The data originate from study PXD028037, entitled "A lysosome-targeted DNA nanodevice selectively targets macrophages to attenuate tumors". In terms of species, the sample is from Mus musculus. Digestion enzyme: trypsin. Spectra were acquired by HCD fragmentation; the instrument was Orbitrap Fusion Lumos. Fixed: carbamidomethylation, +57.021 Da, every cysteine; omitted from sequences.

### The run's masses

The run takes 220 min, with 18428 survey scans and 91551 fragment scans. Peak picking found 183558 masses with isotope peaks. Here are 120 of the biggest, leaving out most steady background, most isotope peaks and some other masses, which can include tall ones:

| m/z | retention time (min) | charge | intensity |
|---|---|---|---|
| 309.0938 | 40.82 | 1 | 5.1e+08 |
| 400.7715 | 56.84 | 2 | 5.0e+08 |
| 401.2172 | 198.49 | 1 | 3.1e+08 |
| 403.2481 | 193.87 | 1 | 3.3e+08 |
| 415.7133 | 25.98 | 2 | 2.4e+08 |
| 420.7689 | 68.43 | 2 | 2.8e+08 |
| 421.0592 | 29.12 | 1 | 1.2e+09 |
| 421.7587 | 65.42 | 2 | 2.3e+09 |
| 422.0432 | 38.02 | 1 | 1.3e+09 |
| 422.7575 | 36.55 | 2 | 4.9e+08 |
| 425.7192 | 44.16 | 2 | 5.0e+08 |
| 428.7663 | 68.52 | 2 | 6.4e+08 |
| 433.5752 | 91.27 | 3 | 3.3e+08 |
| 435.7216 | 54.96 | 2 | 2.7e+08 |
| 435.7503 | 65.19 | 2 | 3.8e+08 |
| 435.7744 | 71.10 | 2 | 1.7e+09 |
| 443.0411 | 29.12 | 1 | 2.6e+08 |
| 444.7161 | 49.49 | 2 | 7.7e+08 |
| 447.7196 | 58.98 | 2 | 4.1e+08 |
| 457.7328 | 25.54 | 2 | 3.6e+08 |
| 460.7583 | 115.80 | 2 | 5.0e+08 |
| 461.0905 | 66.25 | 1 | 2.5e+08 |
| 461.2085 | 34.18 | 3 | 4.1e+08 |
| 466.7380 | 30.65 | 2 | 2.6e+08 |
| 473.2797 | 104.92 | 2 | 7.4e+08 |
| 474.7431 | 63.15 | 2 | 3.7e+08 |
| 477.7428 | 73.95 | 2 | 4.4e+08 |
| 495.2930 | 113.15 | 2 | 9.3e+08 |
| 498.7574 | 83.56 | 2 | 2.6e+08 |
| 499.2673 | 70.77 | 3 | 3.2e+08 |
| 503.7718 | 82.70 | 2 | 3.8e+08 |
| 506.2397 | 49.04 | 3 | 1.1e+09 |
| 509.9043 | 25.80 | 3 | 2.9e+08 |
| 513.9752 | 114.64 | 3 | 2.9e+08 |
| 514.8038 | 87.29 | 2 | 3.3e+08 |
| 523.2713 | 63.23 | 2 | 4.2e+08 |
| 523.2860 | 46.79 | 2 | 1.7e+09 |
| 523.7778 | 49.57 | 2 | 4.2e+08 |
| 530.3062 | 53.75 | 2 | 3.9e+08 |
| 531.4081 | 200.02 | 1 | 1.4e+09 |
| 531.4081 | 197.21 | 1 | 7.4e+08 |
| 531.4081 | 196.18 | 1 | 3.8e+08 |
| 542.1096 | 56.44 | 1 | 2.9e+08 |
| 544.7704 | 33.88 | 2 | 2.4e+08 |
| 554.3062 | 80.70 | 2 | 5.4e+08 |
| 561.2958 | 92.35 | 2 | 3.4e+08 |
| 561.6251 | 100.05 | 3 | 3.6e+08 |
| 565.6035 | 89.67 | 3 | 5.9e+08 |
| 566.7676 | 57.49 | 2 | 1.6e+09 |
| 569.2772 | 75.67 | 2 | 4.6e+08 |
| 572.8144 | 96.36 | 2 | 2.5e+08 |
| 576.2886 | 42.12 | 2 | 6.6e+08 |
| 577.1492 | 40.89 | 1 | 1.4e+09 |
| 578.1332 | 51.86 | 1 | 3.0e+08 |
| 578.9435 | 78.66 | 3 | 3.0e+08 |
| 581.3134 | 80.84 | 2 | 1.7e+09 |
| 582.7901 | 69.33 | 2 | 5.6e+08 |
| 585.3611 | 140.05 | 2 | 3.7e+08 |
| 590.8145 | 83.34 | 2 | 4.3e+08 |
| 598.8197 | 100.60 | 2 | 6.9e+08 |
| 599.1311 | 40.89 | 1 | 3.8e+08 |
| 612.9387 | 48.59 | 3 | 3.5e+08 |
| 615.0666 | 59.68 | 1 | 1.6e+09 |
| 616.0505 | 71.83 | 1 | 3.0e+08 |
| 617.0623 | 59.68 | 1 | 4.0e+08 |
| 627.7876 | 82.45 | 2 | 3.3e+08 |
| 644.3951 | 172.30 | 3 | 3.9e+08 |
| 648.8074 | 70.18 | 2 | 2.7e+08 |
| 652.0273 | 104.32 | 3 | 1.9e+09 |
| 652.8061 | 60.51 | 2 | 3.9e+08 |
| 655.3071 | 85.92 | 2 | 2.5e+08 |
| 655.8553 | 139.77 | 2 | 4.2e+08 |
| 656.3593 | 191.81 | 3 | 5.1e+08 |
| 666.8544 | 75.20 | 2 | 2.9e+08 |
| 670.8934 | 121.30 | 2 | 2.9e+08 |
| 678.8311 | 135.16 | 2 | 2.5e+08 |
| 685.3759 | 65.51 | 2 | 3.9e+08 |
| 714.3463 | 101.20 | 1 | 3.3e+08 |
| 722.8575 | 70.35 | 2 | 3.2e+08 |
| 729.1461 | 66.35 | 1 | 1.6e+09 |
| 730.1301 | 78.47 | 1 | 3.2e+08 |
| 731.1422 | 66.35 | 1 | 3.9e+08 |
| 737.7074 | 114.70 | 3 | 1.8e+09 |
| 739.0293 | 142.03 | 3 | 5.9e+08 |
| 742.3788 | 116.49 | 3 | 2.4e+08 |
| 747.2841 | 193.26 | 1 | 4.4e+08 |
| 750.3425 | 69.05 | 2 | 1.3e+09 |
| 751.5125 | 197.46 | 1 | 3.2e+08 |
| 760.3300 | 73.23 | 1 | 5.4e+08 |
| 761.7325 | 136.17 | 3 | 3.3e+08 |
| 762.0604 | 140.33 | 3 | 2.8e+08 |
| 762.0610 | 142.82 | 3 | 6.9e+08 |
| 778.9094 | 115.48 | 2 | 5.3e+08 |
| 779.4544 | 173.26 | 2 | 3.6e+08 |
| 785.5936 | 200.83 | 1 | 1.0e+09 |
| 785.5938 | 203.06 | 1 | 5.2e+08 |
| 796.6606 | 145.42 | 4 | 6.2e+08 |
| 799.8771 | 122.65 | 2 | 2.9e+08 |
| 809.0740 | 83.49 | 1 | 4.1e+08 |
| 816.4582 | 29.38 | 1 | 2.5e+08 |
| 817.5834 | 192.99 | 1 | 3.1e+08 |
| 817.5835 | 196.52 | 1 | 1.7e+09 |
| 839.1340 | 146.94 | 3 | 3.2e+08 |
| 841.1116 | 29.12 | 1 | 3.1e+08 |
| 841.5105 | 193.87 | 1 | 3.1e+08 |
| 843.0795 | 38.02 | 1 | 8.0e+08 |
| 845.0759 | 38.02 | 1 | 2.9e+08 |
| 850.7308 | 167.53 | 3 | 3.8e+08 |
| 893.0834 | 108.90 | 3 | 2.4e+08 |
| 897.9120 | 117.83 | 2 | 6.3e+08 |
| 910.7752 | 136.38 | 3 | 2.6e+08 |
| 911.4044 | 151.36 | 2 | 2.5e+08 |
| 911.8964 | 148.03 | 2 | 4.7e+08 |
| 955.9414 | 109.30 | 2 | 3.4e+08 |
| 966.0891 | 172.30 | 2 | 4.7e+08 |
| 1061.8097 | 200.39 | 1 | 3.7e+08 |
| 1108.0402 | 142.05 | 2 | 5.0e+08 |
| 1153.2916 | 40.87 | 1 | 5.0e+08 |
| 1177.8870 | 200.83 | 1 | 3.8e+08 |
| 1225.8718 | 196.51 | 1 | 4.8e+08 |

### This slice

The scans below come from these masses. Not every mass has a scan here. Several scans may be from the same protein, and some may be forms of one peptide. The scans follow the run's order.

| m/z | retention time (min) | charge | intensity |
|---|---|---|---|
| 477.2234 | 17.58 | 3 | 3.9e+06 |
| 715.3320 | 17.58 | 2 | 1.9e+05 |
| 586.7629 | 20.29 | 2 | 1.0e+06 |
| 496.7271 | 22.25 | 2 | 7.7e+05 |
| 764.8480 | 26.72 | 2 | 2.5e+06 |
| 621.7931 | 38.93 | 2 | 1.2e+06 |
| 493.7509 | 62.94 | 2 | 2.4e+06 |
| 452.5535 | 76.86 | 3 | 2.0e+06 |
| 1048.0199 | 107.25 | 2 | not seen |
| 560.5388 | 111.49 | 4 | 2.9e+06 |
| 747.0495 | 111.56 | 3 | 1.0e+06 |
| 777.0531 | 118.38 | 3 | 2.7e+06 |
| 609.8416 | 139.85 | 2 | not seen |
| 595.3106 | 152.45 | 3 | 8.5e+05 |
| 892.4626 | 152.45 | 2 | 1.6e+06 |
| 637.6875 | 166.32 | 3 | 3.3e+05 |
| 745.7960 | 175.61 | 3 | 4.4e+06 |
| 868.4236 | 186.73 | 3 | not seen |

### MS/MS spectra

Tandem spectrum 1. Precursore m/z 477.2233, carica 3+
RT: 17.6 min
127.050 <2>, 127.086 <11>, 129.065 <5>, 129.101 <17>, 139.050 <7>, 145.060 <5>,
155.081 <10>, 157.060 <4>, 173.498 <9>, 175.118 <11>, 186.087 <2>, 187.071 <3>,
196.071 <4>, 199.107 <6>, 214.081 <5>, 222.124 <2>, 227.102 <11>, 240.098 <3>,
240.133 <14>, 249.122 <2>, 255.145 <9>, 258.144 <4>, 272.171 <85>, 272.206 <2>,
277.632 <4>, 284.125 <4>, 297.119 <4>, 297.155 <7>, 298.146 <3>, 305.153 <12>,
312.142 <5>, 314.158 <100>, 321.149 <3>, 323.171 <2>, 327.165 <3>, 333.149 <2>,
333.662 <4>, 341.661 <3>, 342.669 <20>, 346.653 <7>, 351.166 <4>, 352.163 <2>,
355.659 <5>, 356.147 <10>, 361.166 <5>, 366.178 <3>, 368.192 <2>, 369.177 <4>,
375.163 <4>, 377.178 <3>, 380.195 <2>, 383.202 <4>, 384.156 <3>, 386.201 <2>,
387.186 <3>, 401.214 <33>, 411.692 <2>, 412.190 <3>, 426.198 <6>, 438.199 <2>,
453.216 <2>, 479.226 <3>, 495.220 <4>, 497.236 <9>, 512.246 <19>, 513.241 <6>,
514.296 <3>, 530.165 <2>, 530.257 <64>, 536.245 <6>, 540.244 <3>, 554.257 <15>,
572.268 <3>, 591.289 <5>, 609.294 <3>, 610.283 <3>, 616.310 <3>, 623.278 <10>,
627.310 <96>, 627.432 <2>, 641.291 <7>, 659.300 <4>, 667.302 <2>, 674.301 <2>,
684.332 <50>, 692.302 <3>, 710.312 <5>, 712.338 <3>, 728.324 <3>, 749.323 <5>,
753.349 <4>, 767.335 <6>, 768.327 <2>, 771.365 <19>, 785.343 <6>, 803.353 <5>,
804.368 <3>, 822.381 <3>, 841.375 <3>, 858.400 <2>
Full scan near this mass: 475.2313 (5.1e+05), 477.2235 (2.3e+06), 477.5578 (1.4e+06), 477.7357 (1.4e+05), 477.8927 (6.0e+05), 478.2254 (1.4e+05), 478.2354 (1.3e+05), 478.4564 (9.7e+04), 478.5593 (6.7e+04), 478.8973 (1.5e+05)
Hits:
1) EKEGAGSSGPEEPR (99%)
Source protein: Bridging integrator 2 (Bin2, D3Z6Q9)
Fragment annotation: {"127.050": "internal GS-H2O", "127.086": "internal GP-CO", "129.065": "internal GA", "145.060": "internal GS", "155.081": "internal GP", "175.118": "y1", "186.087": "internal GAG", "187.071": "internal EG", "199.107": "internal PE-CO", "227.102": "internal PE", "240.133": "b2-H2O", "249.122": "b5-H2O++", "255.145": "y2-NH3", "258.144": "b2", "272.171": "y2", "277.632": "b6-H2O++", "284.125": "internal GPE", "305.153": "y5-H2O++", "314.158": "y5++", "321.149": "b7-H2O++", "333.662": "y6-H2O++", "342.669": "y6++", "356.147": "internal PEE", "369.177": "b3-H2O", "377.178": "y7-H2O++", "383.202": "y3-H2O", "386.201": "internal KEGA", "387.186": "b3", "401.214": "y3", "426.198": "b4-H2O", "497.236": "b5-H2O", "512.246": "y4-H2O", "513.241": "y11-H2O++", "530.257": "y4", "554.257": "b6-H2O", "572.268": "b6", "609.294": "y5-H2O", "610.283": "y5-NH3", "627.310": "y5", "641.291": "b7-H2O", "659.300": "b7", "667.302": "y6-NH3", "684.332": "y6", "728.324": "b8-H2O", "753.349": "y7-H2O", "771.365": "y7", "785.343": "b9-H2O", "803.353": "b9", "841.375": "y8-NH3", "858.400": "y8"}

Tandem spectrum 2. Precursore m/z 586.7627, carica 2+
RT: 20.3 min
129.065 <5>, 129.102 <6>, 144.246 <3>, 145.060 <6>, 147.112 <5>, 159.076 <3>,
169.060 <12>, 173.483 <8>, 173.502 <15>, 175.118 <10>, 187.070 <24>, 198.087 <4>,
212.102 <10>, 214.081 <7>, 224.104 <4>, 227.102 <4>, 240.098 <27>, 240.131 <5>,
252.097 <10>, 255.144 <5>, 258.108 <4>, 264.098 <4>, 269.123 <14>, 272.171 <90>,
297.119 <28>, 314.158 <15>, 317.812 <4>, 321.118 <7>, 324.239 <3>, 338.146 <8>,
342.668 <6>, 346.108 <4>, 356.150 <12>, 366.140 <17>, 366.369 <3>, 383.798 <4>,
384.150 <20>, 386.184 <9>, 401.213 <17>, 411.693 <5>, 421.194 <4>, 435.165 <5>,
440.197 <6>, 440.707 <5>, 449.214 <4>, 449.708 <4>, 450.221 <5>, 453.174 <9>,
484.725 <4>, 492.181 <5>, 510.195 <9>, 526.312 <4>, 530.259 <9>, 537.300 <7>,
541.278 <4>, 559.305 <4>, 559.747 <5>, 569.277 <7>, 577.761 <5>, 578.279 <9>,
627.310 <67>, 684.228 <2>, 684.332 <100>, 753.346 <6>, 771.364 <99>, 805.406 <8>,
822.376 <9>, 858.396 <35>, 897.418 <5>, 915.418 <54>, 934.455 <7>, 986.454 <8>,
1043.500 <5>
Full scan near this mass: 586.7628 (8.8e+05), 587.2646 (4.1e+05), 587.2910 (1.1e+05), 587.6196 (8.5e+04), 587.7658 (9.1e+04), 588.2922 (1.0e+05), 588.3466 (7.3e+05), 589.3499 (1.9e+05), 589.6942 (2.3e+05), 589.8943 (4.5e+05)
Compared with scan 1, this peptide measures about 257.14 Da lighter. Recurring here: scan 1's y2, y3, y4, y5, y6, y6++, y7 and y8.
Hits:
1) EGAGSSGPEEPR (99%)
Source protein: Bridging integrator 2 (Bin2, D3Z6Q9)
Fragment annotation: {"129.065": "internal GA", "145.060": "internal GS", "159.076": "a2", "169.060": "b2-H2O", "175.118": "y1", "187.070": "b2", "227.102": "internal PE", "240.098": "b3-H2O", "255.144": "y2-NH3", "258.108": "b3", "272.171": "y2", "297.119": "b4-H2O", "342.668": "y6++", "384.150": "b5-H2O", "386.184": "y7++", "401.213": "y3", "421.194": "y8-NH3++", "484.725": "y10-H2O++", "530.259": "y4", "577.761": "parent-H2O++", "627.310": "y5", "684.332": "y6", "753.346": "y7-H2O", "771.364": "y7", "858.396": "y8", "915.418": "y9", "986.454": "y10"}

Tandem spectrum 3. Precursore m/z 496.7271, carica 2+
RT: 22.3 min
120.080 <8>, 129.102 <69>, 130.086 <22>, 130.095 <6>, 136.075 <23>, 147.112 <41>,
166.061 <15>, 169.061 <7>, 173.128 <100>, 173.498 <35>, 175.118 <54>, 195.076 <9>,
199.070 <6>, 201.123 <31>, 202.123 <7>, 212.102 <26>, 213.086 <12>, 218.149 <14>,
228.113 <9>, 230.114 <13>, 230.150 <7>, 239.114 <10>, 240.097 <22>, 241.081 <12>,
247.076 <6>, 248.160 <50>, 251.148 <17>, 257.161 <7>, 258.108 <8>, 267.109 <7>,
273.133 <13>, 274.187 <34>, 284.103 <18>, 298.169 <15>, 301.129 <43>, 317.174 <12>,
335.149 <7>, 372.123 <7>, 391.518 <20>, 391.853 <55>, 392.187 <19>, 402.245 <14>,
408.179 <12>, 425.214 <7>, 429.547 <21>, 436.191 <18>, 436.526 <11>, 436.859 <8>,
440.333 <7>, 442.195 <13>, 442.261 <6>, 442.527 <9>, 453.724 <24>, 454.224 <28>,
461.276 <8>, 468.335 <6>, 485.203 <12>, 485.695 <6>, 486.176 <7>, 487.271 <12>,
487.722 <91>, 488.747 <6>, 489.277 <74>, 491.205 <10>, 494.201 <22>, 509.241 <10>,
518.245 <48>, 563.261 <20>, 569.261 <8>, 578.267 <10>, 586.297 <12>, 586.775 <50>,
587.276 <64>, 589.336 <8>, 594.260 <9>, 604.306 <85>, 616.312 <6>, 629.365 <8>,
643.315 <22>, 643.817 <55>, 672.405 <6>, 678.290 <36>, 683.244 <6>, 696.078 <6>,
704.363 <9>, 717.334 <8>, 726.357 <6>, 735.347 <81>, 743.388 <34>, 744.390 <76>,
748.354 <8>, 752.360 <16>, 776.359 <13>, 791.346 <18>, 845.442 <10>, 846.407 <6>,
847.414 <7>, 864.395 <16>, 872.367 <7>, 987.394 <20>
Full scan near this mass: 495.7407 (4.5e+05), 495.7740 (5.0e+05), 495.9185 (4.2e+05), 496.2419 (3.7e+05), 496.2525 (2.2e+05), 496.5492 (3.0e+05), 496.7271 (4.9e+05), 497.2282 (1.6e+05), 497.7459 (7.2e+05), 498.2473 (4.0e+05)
Hits:
1) QEMDSQVR (99%)
Source protein: Huntingtin-interacting protein 1 (Hip1, Q8VD75)
Fragment annotation: {"175.118": "y1", "230.114": "a2", "240.097": "b2-H2O", "241.081": "b2-NH3", "257.161": "y2-NH3", "258.108": "b2", "274.187": "y2", "372.123": "b3-NH3", "402.245": "y3", "487.722": "parent-H2O++", "489.277": "y4", "586.297": "y5-H2O", "587.276": "y5-NH3", "604.306": "y5", "717.334": "y6-H2O", "735.347": "y6", "864.395": "y7"}

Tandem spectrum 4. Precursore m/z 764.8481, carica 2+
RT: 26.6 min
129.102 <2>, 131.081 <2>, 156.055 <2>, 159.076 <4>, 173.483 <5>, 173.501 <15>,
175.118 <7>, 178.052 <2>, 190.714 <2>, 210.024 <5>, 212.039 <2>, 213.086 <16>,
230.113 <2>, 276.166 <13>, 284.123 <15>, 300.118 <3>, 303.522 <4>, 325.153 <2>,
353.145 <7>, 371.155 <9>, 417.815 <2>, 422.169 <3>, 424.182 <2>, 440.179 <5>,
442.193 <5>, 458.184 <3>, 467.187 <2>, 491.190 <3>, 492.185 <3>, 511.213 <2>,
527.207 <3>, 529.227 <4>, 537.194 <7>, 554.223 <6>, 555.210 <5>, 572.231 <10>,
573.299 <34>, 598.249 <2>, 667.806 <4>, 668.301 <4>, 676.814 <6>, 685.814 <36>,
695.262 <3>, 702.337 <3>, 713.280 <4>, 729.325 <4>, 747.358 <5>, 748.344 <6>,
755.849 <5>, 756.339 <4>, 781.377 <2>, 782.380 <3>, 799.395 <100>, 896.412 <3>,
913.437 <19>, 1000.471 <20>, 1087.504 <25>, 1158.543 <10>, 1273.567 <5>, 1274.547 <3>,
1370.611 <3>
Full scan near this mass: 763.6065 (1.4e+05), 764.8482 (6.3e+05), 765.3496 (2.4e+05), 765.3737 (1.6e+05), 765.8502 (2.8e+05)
Hits:
1) ASPDASSNPEPAETR (99%)
Source protein: Bridging integrator 2 (Bin2, D3Z6Q9)
Fragment annotation: {"131.081": "a2", "159.076": "b2", "175.118": "y1", "213.086": "internal PD", "276.166": "y2", "284.123": "internal PDA", "300.118": "internal SPD", "353.145": "b4-H2O", "371.155": "b4", "424.182": "b5-H2O", "442.193": "b5", "458.184": "internal PDASS", "511.213": "b6-H2O", "529.227": "b6", "572.231": "internal PDASSN", "573.299": "y5", "598.249": "b7-H2O", "676.814": "y13-H2O++", "685.814": "y13++", "702.337": "y6", "713.280": "b8-NH3", "729.325": "y14++", "755.849": "parent-H2O++", "756.339": "parent-NH3++", "781.377": "y7-H2O", "799.395": "y7", "896.412": "y8-NH3", "913.437": "y8", "1000.471": "y9", "1087.504": "y10", "1158.543": "y11", "1273.567": "y12", "1370.611": "y13"}

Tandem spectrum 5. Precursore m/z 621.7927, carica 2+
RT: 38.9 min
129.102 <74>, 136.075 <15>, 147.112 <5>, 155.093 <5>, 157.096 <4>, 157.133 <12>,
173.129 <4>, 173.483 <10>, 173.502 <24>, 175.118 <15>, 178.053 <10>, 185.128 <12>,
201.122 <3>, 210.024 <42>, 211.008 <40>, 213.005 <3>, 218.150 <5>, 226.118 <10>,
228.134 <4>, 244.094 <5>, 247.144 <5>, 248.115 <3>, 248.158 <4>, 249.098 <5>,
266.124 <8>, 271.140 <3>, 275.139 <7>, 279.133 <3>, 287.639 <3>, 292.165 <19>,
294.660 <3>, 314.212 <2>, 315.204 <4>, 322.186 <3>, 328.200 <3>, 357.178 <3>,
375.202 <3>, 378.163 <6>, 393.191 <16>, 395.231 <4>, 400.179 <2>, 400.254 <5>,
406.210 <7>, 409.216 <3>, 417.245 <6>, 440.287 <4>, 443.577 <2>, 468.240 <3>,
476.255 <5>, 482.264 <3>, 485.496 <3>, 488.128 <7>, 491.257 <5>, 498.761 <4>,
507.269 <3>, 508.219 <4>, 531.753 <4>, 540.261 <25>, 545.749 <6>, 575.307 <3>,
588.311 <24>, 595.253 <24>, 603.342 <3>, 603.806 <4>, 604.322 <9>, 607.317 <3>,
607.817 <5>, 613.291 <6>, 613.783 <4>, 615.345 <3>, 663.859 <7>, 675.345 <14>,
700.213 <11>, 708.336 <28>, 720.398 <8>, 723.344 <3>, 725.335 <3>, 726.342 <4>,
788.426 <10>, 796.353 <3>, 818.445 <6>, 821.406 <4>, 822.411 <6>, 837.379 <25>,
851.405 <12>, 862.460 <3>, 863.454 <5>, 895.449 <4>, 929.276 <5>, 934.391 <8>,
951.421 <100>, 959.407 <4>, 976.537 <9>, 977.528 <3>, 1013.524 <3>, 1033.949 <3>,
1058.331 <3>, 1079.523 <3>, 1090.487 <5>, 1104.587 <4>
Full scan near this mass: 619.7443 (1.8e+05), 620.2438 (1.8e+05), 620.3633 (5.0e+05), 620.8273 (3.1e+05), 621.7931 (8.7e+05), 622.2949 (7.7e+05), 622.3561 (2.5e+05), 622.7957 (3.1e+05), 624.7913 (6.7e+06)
Hits:
1) YKNELSDMSR (99%)
Source protein: Huntingtin-interacting protein 1 (Hip1, Q8VD75)
Fragment annotation: {"136.075": "imm. Y", "175.118": "y1", "275.139": "b2-NH3", "292.165": "b2", "357.178": "internal NEL", "393.191": "y3", "406.210": "b3", "508.219": "y4", "531.753": "y9-NH3++", "540.261": "y9++", "595.253": "y5", "708.336": "y6", "837.379": "y7", "934.391": "y8-NH3", "951.421": "y8", "1079.523": "y9"}
Probable co-eluting peptide: LEQHSQQPQLSPATSGR/3 at m/z 621.98, with y5 491.257, y6 588.311, y7 675.345, b6 723.344, y8 788.426, b7 851.405

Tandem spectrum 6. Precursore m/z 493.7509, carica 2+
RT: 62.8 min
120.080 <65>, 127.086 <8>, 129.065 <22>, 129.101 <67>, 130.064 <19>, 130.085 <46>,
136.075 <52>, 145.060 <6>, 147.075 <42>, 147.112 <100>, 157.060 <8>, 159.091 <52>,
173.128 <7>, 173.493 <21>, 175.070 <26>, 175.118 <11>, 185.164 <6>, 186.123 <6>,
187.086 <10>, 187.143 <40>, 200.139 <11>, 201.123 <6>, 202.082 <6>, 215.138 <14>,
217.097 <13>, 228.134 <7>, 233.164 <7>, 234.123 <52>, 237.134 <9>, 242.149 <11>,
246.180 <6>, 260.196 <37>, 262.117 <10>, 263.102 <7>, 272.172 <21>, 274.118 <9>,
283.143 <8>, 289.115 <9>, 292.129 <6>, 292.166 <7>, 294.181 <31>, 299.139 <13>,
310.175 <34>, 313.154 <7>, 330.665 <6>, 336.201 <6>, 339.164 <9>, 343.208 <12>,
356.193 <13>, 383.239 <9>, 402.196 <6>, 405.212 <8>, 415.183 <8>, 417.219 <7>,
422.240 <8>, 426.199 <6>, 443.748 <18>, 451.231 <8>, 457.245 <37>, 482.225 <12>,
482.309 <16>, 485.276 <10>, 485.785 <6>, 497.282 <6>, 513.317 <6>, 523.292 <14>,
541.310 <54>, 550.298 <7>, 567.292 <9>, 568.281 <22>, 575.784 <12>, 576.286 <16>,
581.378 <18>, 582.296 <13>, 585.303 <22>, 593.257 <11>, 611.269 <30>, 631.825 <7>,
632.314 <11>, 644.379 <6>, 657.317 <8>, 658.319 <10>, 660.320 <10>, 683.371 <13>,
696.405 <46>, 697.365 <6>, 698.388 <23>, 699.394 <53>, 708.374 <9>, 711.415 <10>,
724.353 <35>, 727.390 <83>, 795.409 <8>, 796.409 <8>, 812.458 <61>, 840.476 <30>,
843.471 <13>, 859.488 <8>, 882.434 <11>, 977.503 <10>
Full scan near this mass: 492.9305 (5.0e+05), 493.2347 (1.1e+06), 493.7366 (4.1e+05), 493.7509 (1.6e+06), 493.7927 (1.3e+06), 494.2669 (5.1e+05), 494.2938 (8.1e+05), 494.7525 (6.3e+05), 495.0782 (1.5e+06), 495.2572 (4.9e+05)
Hits:
1) SSNLQYFK (99%)
Source protein: Huntingtin-interacting protein 1 (Hip1, Q8VD75)
Fragment annotation: {"120.080": "imm. F", "129.101": "y1-H2O", "130.085": "y1-NH3", "136.075": "imm. Y", "147.075": "a2", "147.112": "y1", "157.060": "b2-H2O", "175.070": "b2", "289.115": "b3", "294.181": "y2", "356.193": "internal NLQ", "402.196": "b4", "405.212": "internal LQY", "457.245": "y3", "567.292": "y4-H2O", "568.281": "y4-NH3", "585.303": "y4", "698.388": "y5", "795.409": "y6-NH3", "882.434": "y7-NH3"}

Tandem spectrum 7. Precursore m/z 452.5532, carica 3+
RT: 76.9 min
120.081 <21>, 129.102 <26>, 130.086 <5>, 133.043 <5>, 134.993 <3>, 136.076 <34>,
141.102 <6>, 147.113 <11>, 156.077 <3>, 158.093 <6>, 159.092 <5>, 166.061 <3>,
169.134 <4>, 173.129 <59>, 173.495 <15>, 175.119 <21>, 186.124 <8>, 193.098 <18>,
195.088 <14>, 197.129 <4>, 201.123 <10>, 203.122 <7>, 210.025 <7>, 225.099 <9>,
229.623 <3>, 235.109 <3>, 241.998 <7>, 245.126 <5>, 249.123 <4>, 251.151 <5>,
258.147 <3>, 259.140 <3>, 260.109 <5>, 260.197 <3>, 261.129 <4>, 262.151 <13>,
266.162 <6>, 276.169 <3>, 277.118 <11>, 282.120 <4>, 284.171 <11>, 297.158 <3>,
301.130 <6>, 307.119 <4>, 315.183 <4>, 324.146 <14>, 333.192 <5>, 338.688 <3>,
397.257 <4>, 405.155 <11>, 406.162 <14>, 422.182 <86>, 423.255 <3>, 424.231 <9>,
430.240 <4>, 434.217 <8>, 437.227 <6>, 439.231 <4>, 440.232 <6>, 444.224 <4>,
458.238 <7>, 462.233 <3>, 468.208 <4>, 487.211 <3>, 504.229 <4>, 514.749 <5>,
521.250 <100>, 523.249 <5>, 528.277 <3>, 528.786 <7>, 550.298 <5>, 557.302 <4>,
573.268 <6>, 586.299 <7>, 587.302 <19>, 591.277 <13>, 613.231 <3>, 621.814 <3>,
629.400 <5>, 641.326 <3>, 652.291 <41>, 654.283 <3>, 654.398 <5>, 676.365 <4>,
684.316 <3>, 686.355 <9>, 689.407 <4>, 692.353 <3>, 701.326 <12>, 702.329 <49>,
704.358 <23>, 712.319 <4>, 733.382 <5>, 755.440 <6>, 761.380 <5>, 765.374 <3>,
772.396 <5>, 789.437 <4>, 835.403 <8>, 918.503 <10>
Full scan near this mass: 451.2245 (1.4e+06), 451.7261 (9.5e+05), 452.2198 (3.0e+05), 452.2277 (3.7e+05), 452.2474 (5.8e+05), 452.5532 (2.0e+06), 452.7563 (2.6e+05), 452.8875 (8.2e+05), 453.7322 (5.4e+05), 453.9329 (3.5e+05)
Hits:
1) GKFEELMVCSR (99%)
Source protein: Huntingtin-interacting protein 1 (Hip1, Q8VD75)
Fragment annotation: {"120.081": "imm. F", "133.043": "imm. C(cam)", "158.093": "y1-NH3", "175.119": "y1", "186.124": "b2", "245.126": "y2-NH3", "261.129": "y4++", "262.151": "y2", "315.183": "b3-H2O", "333.192": "b3", "405.155": "y3-NH3", "406.162": "internal FEE", "422.182": "y3", "444.224": "b4-H2O", "462.233": "b4", "504.229": "y4-NH3", "521.250": "y4", "573.268": "b5-H2O", "591.277": "b5", "652.291": "y5", "676.365": "a6", "686.355": "b6-H2O", "704.358": "b6", "765.374": "y6", "835.403": "b7"}
Probable co-eluting peptide: IWHYTGSLLHK/3 at m/z 452.25, with y1 147.113, y2 284.171, y3 397.257, b3 437.227, y6 654.398, y7 755.440, y8 918.503

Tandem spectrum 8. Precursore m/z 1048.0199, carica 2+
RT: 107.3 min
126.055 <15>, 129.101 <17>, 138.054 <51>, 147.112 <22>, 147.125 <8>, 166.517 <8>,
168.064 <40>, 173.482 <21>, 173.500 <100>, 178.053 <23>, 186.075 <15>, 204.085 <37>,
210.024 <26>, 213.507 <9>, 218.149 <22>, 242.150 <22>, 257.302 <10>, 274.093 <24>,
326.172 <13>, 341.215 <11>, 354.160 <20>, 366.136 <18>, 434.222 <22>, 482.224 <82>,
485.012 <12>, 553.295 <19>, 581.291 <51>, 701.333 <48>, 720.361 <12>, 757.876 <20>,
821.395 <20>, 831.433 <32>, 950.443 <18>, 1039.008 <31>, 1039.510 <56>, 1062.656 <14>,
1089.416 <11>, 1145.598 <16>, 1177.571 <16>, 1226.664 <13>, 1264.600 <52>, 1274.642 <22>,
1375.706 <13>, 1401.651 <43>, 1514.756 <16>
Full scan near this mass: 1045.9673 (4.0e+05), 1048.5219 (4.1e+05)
Hits:
1) [-17.0265]-QELQVLHSNLETSAQSEAK (99%)
Source protein: Huntingtin-interacting protein 1 (Hip1, Q8VD75)
Fragment annotation: {"129.101": "y1-H2O", "147.112": "y1", "218.149": "y2", "242.150": "internal LQ", "326.172": "a3", "354.160": "b3", "434.222": "y4", "482.224": "b4", "553.295": "a5", "581.291": "b5", "701.333": "y13++", "720.361": "y7", "757.876": "y14++", "821.395": "y8", "831.433": "b7", "950.443": "y9", "1039.008": "parent-H2O++", "1039.510": "parent-NH3++", "1145.598": "b10", "1177.571": "y11", "1264.600": "y12", "1274.642": "b11", "1375.706": "b12", "1401.651": "y13", "1514.756": "y14"}

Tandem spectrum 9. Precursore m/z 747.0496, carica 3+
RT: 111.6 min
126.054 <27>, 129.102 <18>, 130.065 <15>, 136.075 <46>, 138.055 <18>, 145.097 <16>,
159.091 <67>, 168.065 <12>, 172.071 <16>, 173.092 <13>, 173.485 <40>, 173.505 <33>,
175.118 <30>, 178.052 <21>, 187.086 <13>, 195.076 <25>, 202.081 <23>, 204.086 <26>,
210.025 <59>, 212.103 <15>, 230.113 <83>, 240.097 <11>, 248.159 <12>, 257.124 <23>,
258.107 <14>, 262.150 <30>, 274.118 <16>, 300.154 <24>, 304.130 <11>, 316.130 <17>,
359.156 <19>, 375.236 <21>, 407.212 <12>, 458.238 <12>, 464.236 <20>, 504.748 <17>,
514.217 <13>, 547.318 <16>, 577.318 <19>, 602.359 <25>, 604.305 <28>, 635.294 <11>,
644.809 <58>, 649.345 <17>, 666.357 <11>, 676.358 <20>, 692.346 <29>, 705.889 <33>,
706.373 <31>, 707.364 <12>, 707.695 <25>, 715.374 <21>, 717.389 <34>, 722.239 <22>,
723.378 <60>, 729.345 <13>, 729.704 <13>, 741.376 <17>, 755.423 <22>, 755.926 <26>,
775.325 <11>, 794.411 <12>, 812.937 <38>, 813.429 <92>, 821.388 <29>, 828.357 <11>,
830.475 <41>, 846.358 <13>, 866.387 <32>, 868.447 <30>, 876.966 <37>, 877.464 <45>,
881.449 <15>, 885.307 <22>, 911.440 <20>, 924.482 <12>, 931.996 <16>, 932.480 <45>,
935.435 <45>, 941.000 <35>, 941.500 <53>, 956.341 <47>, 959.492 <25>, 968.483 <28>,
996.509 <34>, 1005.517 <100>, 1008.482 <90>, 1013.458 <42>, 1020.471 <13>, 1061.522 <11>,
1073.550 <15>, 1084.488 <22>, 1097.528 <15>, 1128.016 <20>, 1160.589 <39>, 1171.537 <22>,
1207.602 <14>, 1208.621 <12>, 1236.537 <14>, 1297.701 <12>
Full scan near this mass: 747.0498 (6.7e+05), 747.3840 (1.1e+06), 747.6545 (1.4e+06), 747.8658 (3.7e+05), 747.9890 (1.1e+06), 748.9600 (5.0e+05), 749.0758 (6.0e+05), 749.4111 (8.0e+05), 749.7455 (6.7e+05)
Hits:
1) TQEQQDVLENLKHELATSR (99%)
Source protein: Huntingtin-interacting protein 1 (Hip1, Q8VD75)
Fragment annotation: {"175.118": "y1", "212.103": "b2-H2O", "230.113": "b2", "262.150": "y2", "359.156": "b3", "407.212": "y7++", "547.318": "y5", "649.345": "y11++", "676.358": "y6", "705.889": "y12++", "741.376": "parent-NH3+++", "755.423": "y13++", "755.926": "y13++ isotope", "812.937": "y14++", "813.429": "y7", "868.447": "y15-NH3++", "876.966": "y15++", "877.464": "y15++ isotope", "924.482": "y8-NH3", "931.996": "y16-H2O++", "932.480": "y16-NH3++", "941.000": "y16++", "941.500": "y16++ isotope", "996.509": "y17-H2O++", "1005.517": "y17++", "1297.701": "y11"}
Probable co-eluting peptide: TATEEWGTEDWNEDLSETK/3 at m/z 747.65, with b2 173.092, y2 248.159, y4 464.236, y5 577.318, y6 692.346, b7 775.325, y7 821.388, y8 935.435, y10 1236.537

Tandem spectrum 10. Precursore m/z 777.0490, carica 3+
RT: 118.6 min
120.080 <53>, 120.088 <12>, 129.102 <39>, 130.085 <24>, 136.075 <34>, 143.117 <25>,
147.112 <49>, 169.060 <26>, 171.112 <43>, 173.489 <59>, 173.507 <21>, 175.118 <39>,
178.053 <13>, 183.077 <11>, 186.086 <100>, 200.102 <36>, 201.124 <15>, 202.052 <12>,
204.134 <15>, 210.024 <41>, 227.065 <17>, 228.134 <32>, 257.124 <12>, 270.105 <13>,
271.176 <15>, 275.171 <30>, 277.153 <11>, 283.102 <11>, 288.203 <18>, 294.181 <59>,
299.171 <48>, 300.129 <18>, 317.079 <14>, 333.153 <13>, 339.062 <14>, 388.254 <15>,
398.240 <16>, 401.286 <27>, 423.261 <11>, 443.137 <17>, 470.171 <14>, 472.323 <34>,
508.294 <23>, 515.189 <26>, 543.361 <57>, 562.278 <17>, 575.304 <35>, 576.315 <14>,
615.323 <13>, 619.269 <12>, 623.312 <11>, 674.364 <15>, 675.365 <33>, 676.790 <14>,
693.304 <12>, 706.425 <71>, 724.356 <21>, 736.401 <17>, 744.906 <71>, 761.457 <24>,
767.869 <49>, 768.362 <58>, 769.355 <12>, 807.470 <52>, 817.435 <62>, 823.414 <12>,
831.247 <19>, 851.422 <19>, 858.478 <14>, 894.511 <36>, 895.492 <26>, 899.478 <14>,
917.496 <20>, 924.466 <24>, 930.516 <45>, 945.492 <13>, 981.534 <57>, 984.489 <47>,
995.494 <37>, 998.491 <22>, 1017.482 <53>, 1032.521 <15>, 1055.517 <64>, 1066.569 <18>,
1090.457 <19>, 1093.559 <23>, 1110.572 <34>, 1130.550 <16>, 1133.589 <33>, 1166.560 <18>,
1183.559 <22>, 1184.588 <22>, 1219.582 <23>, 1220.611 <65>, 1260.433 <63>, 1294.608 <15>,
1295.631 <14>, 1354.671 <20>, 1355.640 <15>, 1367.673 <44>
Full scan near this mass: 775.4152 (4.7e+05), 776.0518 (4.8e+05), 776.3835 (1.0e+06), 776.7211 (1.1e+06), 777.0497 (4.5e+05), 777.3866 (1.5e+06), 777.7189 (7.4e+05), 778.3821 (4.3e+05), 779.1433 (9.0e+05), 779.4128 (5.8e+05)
Hits:
1) AVGAVTSQSTDMAESSTYAAIIR (99%)
Source protein: Leukocyte-associated immunoglobulin-like receptor 1 (Lair1, Q8BG84)
Fragment annotation: {"136.075": "imm. Y", "143.117": "a2", "171.112": "b2", "175.118": "y1", "228.134": "b3", "271.176": "y2-NH3", "288.203": "y2", "299.171": "b4", "398.240": "b5", "401.286": "y3", "472.323": "y4", "543.361": "y5", "706.425": "y6", "807.470": "y7", "894.511": "y8", "981.534": "y9", "1017.482": "b11", "1093.559": "y10-NH3", "1110.572": "y10", "1295.631": "y12-NH3"}

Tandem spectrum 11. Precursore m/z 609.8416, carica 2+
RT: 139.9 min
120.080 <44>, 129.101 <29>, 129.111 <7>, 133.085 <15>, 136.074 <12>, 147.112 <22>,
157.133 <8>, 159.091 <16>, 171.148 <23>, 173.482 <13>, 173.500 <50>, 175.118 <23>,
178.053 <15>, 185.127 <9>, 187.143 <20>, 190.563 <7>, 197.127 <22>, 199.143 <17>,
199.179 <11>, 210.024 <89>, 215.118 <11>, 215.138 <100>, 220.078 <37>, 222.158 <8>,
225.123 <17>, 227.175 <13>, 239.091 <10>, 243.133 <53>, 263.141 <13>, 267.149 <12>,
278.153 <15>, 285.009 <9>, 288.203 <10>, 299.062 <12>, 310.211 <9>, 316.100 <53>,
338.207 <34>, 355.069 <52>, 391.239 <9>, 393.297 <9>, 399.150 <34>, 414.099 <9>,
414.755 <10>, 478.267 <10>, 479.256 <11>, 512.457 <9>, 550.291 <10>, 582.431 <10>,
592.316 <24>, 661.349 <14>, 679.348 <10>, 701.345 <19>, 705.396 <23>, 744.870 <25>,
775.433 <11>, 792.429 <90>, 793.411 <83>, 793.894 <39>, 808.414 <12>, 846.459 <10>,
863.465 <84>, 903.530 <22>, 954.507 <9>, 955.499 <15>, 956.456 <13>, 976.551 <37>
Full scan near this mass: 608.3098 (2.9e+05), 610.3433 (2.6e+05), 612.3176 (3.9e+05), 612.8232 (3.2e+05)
Hits:
1) ELLASINSLMK (99%)
Source protein: Nucleotide exchange factor SIL1 (Sil1, Q9EPK6)
Fragment annotation: {"129.101": "y1-H2O", "147.112": "y1", "215.138": "a2", "225.123": "b2-H2O", "243.133": "b2", "278.153": "y2", "338.207": "b3-H2O", "391.239": "y3", "478.267": "y4", "592.316": "y5", "705.396": "y6", "792.429": "y7", "863.465": "y8", "976.551": "y9"}

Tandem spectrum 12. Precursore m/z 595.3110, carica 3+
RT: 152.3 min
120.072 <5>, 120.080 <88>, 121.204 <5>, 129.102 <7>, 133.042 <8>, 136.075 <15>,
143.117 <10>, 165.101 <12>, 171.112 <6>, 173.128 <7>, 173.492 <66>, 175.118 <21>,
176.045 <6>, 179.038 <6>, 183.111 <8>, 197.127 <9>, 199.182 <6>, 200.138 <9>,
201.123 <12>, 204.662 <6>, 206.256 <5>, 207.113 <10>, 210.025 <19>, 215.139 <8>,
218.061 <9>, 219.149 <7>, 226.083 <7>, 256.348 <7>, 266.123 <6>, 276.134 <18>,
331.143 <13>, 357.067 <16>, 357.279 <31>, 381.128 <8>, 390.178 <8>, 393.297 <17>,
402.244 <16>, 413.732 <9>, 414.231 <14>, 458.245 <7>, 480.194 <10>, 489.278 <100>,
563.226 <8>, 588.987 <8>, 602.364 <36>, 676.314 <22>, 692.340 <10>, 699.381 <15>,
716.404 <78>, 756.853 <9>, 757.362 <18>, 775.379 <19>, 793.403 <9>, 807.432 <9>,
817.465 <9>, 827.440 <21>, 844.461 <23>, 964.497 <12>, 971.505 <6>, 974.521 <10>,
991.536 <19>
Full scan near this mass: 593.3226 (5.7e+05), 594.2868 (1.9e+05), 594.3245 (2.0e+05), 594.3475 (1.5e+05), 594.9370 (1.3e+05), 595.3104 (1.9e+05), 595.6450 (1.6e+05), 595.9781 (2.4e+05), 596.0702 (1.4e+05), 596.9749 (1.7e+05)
Hits:
1) IGCYVTVFQNISNLR (99%)
Source protein: Bridging integrator 2 (Bin2, D3Z6Q9)
Fragment annotation: {"120.080": "imm. F", "133.042": "imm. C(cam)", "136.075": "imm. Y", "143.117": "a2", "171.112": "b2", "173.128": "internal VT-CO", "175.118": "y1", "183.111": "internal VT-H2O", "201.123": "internal VT", "218.061": "internal GC", "276.134": "internal FQ", "331.143": "b3", "390.178": "internal FQN", "402.244": "y3", "413.732": "y7-H2O++", "480.194": "internal GCYV", "489.278": "y4", "602.364": "y5", "676.314": "b6-H2O", "699.381": "y6-NH3", "716.404": "y6", "775.379": "b7-H2O", "793.403": "b7", "827.440": "y7-NH3", "844.461": "y7", "991.536": "y8"}

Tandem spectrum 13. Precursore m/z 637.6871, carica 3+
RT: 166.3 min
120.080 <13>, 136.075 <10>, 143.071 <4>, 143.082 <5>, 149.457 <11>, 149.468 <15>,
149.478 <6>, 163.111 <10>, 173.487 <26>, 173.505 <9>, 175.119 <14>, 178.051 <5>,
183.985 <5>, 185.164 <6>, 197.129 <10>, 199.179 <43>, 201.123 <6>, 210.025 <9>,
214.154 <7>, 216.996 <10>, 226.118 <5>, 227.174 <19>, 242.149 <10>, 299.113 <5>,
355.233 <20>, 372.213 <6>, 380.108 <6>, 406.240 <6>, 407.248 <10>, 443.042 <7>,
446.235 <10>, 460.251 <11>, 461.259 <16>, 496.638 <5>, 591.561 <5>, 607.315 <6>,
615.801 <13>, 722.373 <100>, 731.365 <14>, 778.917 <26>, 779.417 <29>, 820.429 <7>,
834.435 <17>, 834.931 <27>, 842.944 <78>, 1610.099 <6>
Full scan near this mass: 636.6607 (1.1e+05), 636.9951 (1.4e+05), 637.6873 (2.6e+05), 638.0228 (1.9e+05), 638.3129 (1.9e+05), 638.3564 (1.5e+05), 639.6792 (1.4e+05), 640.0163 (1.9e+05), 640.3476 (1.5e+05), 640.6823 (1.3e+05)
Hits:
1) LIQIPQLPENPPNFLR plus a sodium ion in place of a proton (+21.982 Da), site not determined (40%)
Source protein: Huntingtin-interacting protein 1 (Hip1, Q8VD75), if the peptide is right
Fragment annotation: {"120.080": "imm. F", "175.119": "y1", "199.179": "a2", "214.154": "internal IQ-CO", "226.118": "internal PQ", "227.174": "b2", "242.149": "internal IQ", "355.233": "b3", "372.213": "y6++", "722.373": "y12++", "778.917": "y13++", "779.417": "y13++ isotope", "834.435": "y14-NH3++", "834.931": "y14-NH3++ isotope", "842.944": "y14++"}

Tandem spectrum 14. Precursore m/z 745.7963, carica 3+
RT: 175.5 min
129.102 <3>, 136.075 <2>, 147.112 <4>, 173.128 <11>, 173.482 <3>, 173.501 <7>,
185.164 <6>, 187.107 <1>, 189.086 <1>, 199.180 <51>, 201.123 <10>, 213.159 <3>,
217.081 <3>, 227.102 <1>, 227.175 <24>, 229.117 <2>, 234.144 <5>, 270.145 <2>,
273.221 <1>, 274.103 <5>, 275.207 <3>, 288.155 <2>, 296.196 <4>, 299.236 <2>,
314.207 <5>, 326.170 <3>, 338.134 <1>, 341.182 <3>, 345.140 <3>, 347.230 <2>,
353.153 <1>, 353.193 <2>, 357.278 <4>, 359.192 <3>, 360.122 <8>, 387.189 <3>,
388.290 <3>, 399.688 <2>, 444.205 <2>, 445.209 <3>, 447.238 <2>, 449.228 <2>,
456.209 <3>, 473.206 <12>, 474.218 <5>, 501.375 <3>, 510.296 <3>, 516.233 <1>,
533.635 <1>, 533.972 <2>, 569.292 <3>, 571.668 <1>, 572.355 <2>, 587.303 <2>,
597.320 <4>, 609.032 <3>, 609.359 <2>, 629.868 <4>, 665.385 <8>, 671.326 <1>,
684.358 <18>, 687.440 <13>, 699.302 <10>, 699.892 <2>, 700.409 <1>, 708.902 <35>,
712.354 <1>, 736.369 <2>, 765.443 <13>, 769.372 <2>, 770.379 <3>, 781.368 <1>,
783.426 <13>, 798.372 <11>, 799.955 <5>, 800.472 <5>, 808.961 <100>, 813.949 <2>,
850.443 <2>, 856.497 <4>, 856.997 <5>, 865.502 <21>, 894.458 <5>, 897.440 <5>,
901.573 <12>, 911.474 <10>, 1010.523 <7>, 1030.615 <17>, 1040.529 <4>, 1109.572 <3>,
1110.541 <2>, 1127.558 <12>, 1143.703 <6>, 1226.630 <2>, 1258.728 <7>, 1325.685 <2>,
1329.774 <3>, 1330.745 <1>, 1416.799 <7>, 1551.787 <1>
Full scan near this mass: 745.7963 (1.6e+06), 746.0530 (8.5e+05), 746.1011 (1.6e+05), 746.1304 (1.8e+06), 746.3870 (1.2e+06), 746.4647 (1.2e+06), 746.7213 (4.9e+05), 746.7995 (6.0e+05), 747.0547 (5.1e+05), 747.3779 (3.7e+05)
Hits: none found
A peptide near this m/z would explain some peaks: LVPDM[+15.9949]IPEVVSEQVSSYLSK/3 at m/z 746.05, with y1 147.112, b2 213.159, y2 234.144, y3 347.230, y4 510.296, y5 597.320, y6 684.358, y7 783.426, b9 1010.523, y9 1040.529, y10 1127.558, y11 1226.630, y14 1551.787

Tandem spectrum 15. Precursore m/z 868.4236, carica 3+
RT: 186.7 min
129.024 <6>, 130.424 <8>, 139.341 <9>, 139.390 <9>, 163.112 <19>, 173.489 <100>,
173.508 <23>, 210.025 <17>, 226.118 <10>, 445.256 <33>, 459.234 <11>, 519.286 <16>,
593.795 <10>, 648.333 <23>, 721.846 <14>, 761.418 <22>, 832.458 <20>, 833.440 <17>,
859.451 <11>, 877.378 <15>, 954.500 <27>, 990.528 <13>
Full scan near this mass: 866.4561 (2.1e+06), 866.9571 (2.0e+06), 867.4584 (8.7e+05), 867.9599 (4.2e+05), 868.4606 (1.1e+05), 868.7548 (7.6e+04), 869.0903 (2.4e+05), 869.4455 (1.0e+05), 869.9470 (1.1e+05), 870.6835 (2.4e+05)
Hits:
1) [-17.0265]-QEELGDLVDKEMAATSAAIEAATTR (60%)
Source protein: Huntingtin-interacting protein 1 (Hip1, Q8VD75), if the peptide is right
Fragment annotation: {"519.286": "y5", "648.333": "y6", "761.418": "y7", "832.458": "y8", "990.528": "y10"}

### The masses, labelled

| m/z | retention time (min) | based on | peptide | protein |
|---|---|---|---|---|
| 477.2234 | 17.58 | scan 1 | EKEGAGSSGPEEPR | Bin2 |
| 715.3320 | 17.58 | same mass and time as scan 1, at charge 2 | EKEGAGSSGPEEPR | Bin2 |
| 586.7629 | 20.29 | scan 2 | EGAGSSGPEEPR | Bin2 |
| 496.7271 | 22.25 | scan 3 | QEMDSQVR | Hip1 |
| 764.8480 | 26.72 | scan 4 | ASPDASSNPEPAETR | Bin2 |
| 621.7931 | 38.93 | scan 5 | YKNELSDMSR | Hip1 |
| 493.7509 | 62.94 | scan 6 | SSNLQYFK | Hip1 |
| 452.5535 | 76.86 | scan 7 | GKFEELMVCSR | Hip1 |
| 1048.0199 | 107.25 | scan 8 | [-17.0265]-QELQVLHSNLETSAQSEAK | Hip1 |
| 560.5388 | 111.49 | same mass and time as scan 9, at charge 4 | TQEQQDVLENLKHELATSR | Hip1 |
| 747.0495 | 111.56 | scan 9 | TQEQQDVLENLKHELATSR | Hip1 |
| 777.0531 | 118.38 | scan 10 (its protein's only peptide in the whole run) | AVGAVTSQSTDMAESSTYAAIIR | Lair1 (rests on one peptide) |
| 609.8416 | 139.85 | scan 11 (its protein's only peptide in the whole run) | ELLASINSLMK | Sil1 (rests on one peptide) |
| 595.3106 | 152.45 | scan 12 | IGCYVTVFQNISNLR | Bin2 |
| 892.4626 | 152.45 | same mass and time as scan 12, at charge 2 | IGCYVTVFQNISNLR | Bin2 |
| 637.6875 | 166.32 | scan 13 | LIQIPQLPENPPNFLR with a sodium ion in place of a proton (+21.982 Da); the site is not settled (only a guess) | Hip1, if the peptide is right |
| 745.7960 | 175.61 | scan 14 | unlabelled | - |
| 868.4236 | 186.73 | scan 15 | [-17.0265]-QEELGDLVDKEMAATSAAIEAATTR (uncertain) | Hip1, if the peptide is right |

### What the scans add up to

- Scans 1, 2, 4 and 12: 4 peptides of Bridging integrator 2 (Bin2, D3Z6Q9). These scans cover residues 203-217 and 442-470 of its 489 residues.
- Scans 3, 5, 6, 7, 8 and 9: 6 peptides of Huntingtin-interacting protein 1 (Hip1, Q8VD75). These scans cover residues 117-126, 276-283, 520-557, 890-900 and 971-978 of its 1029 residues. Scans 13 and 15 may belong here too.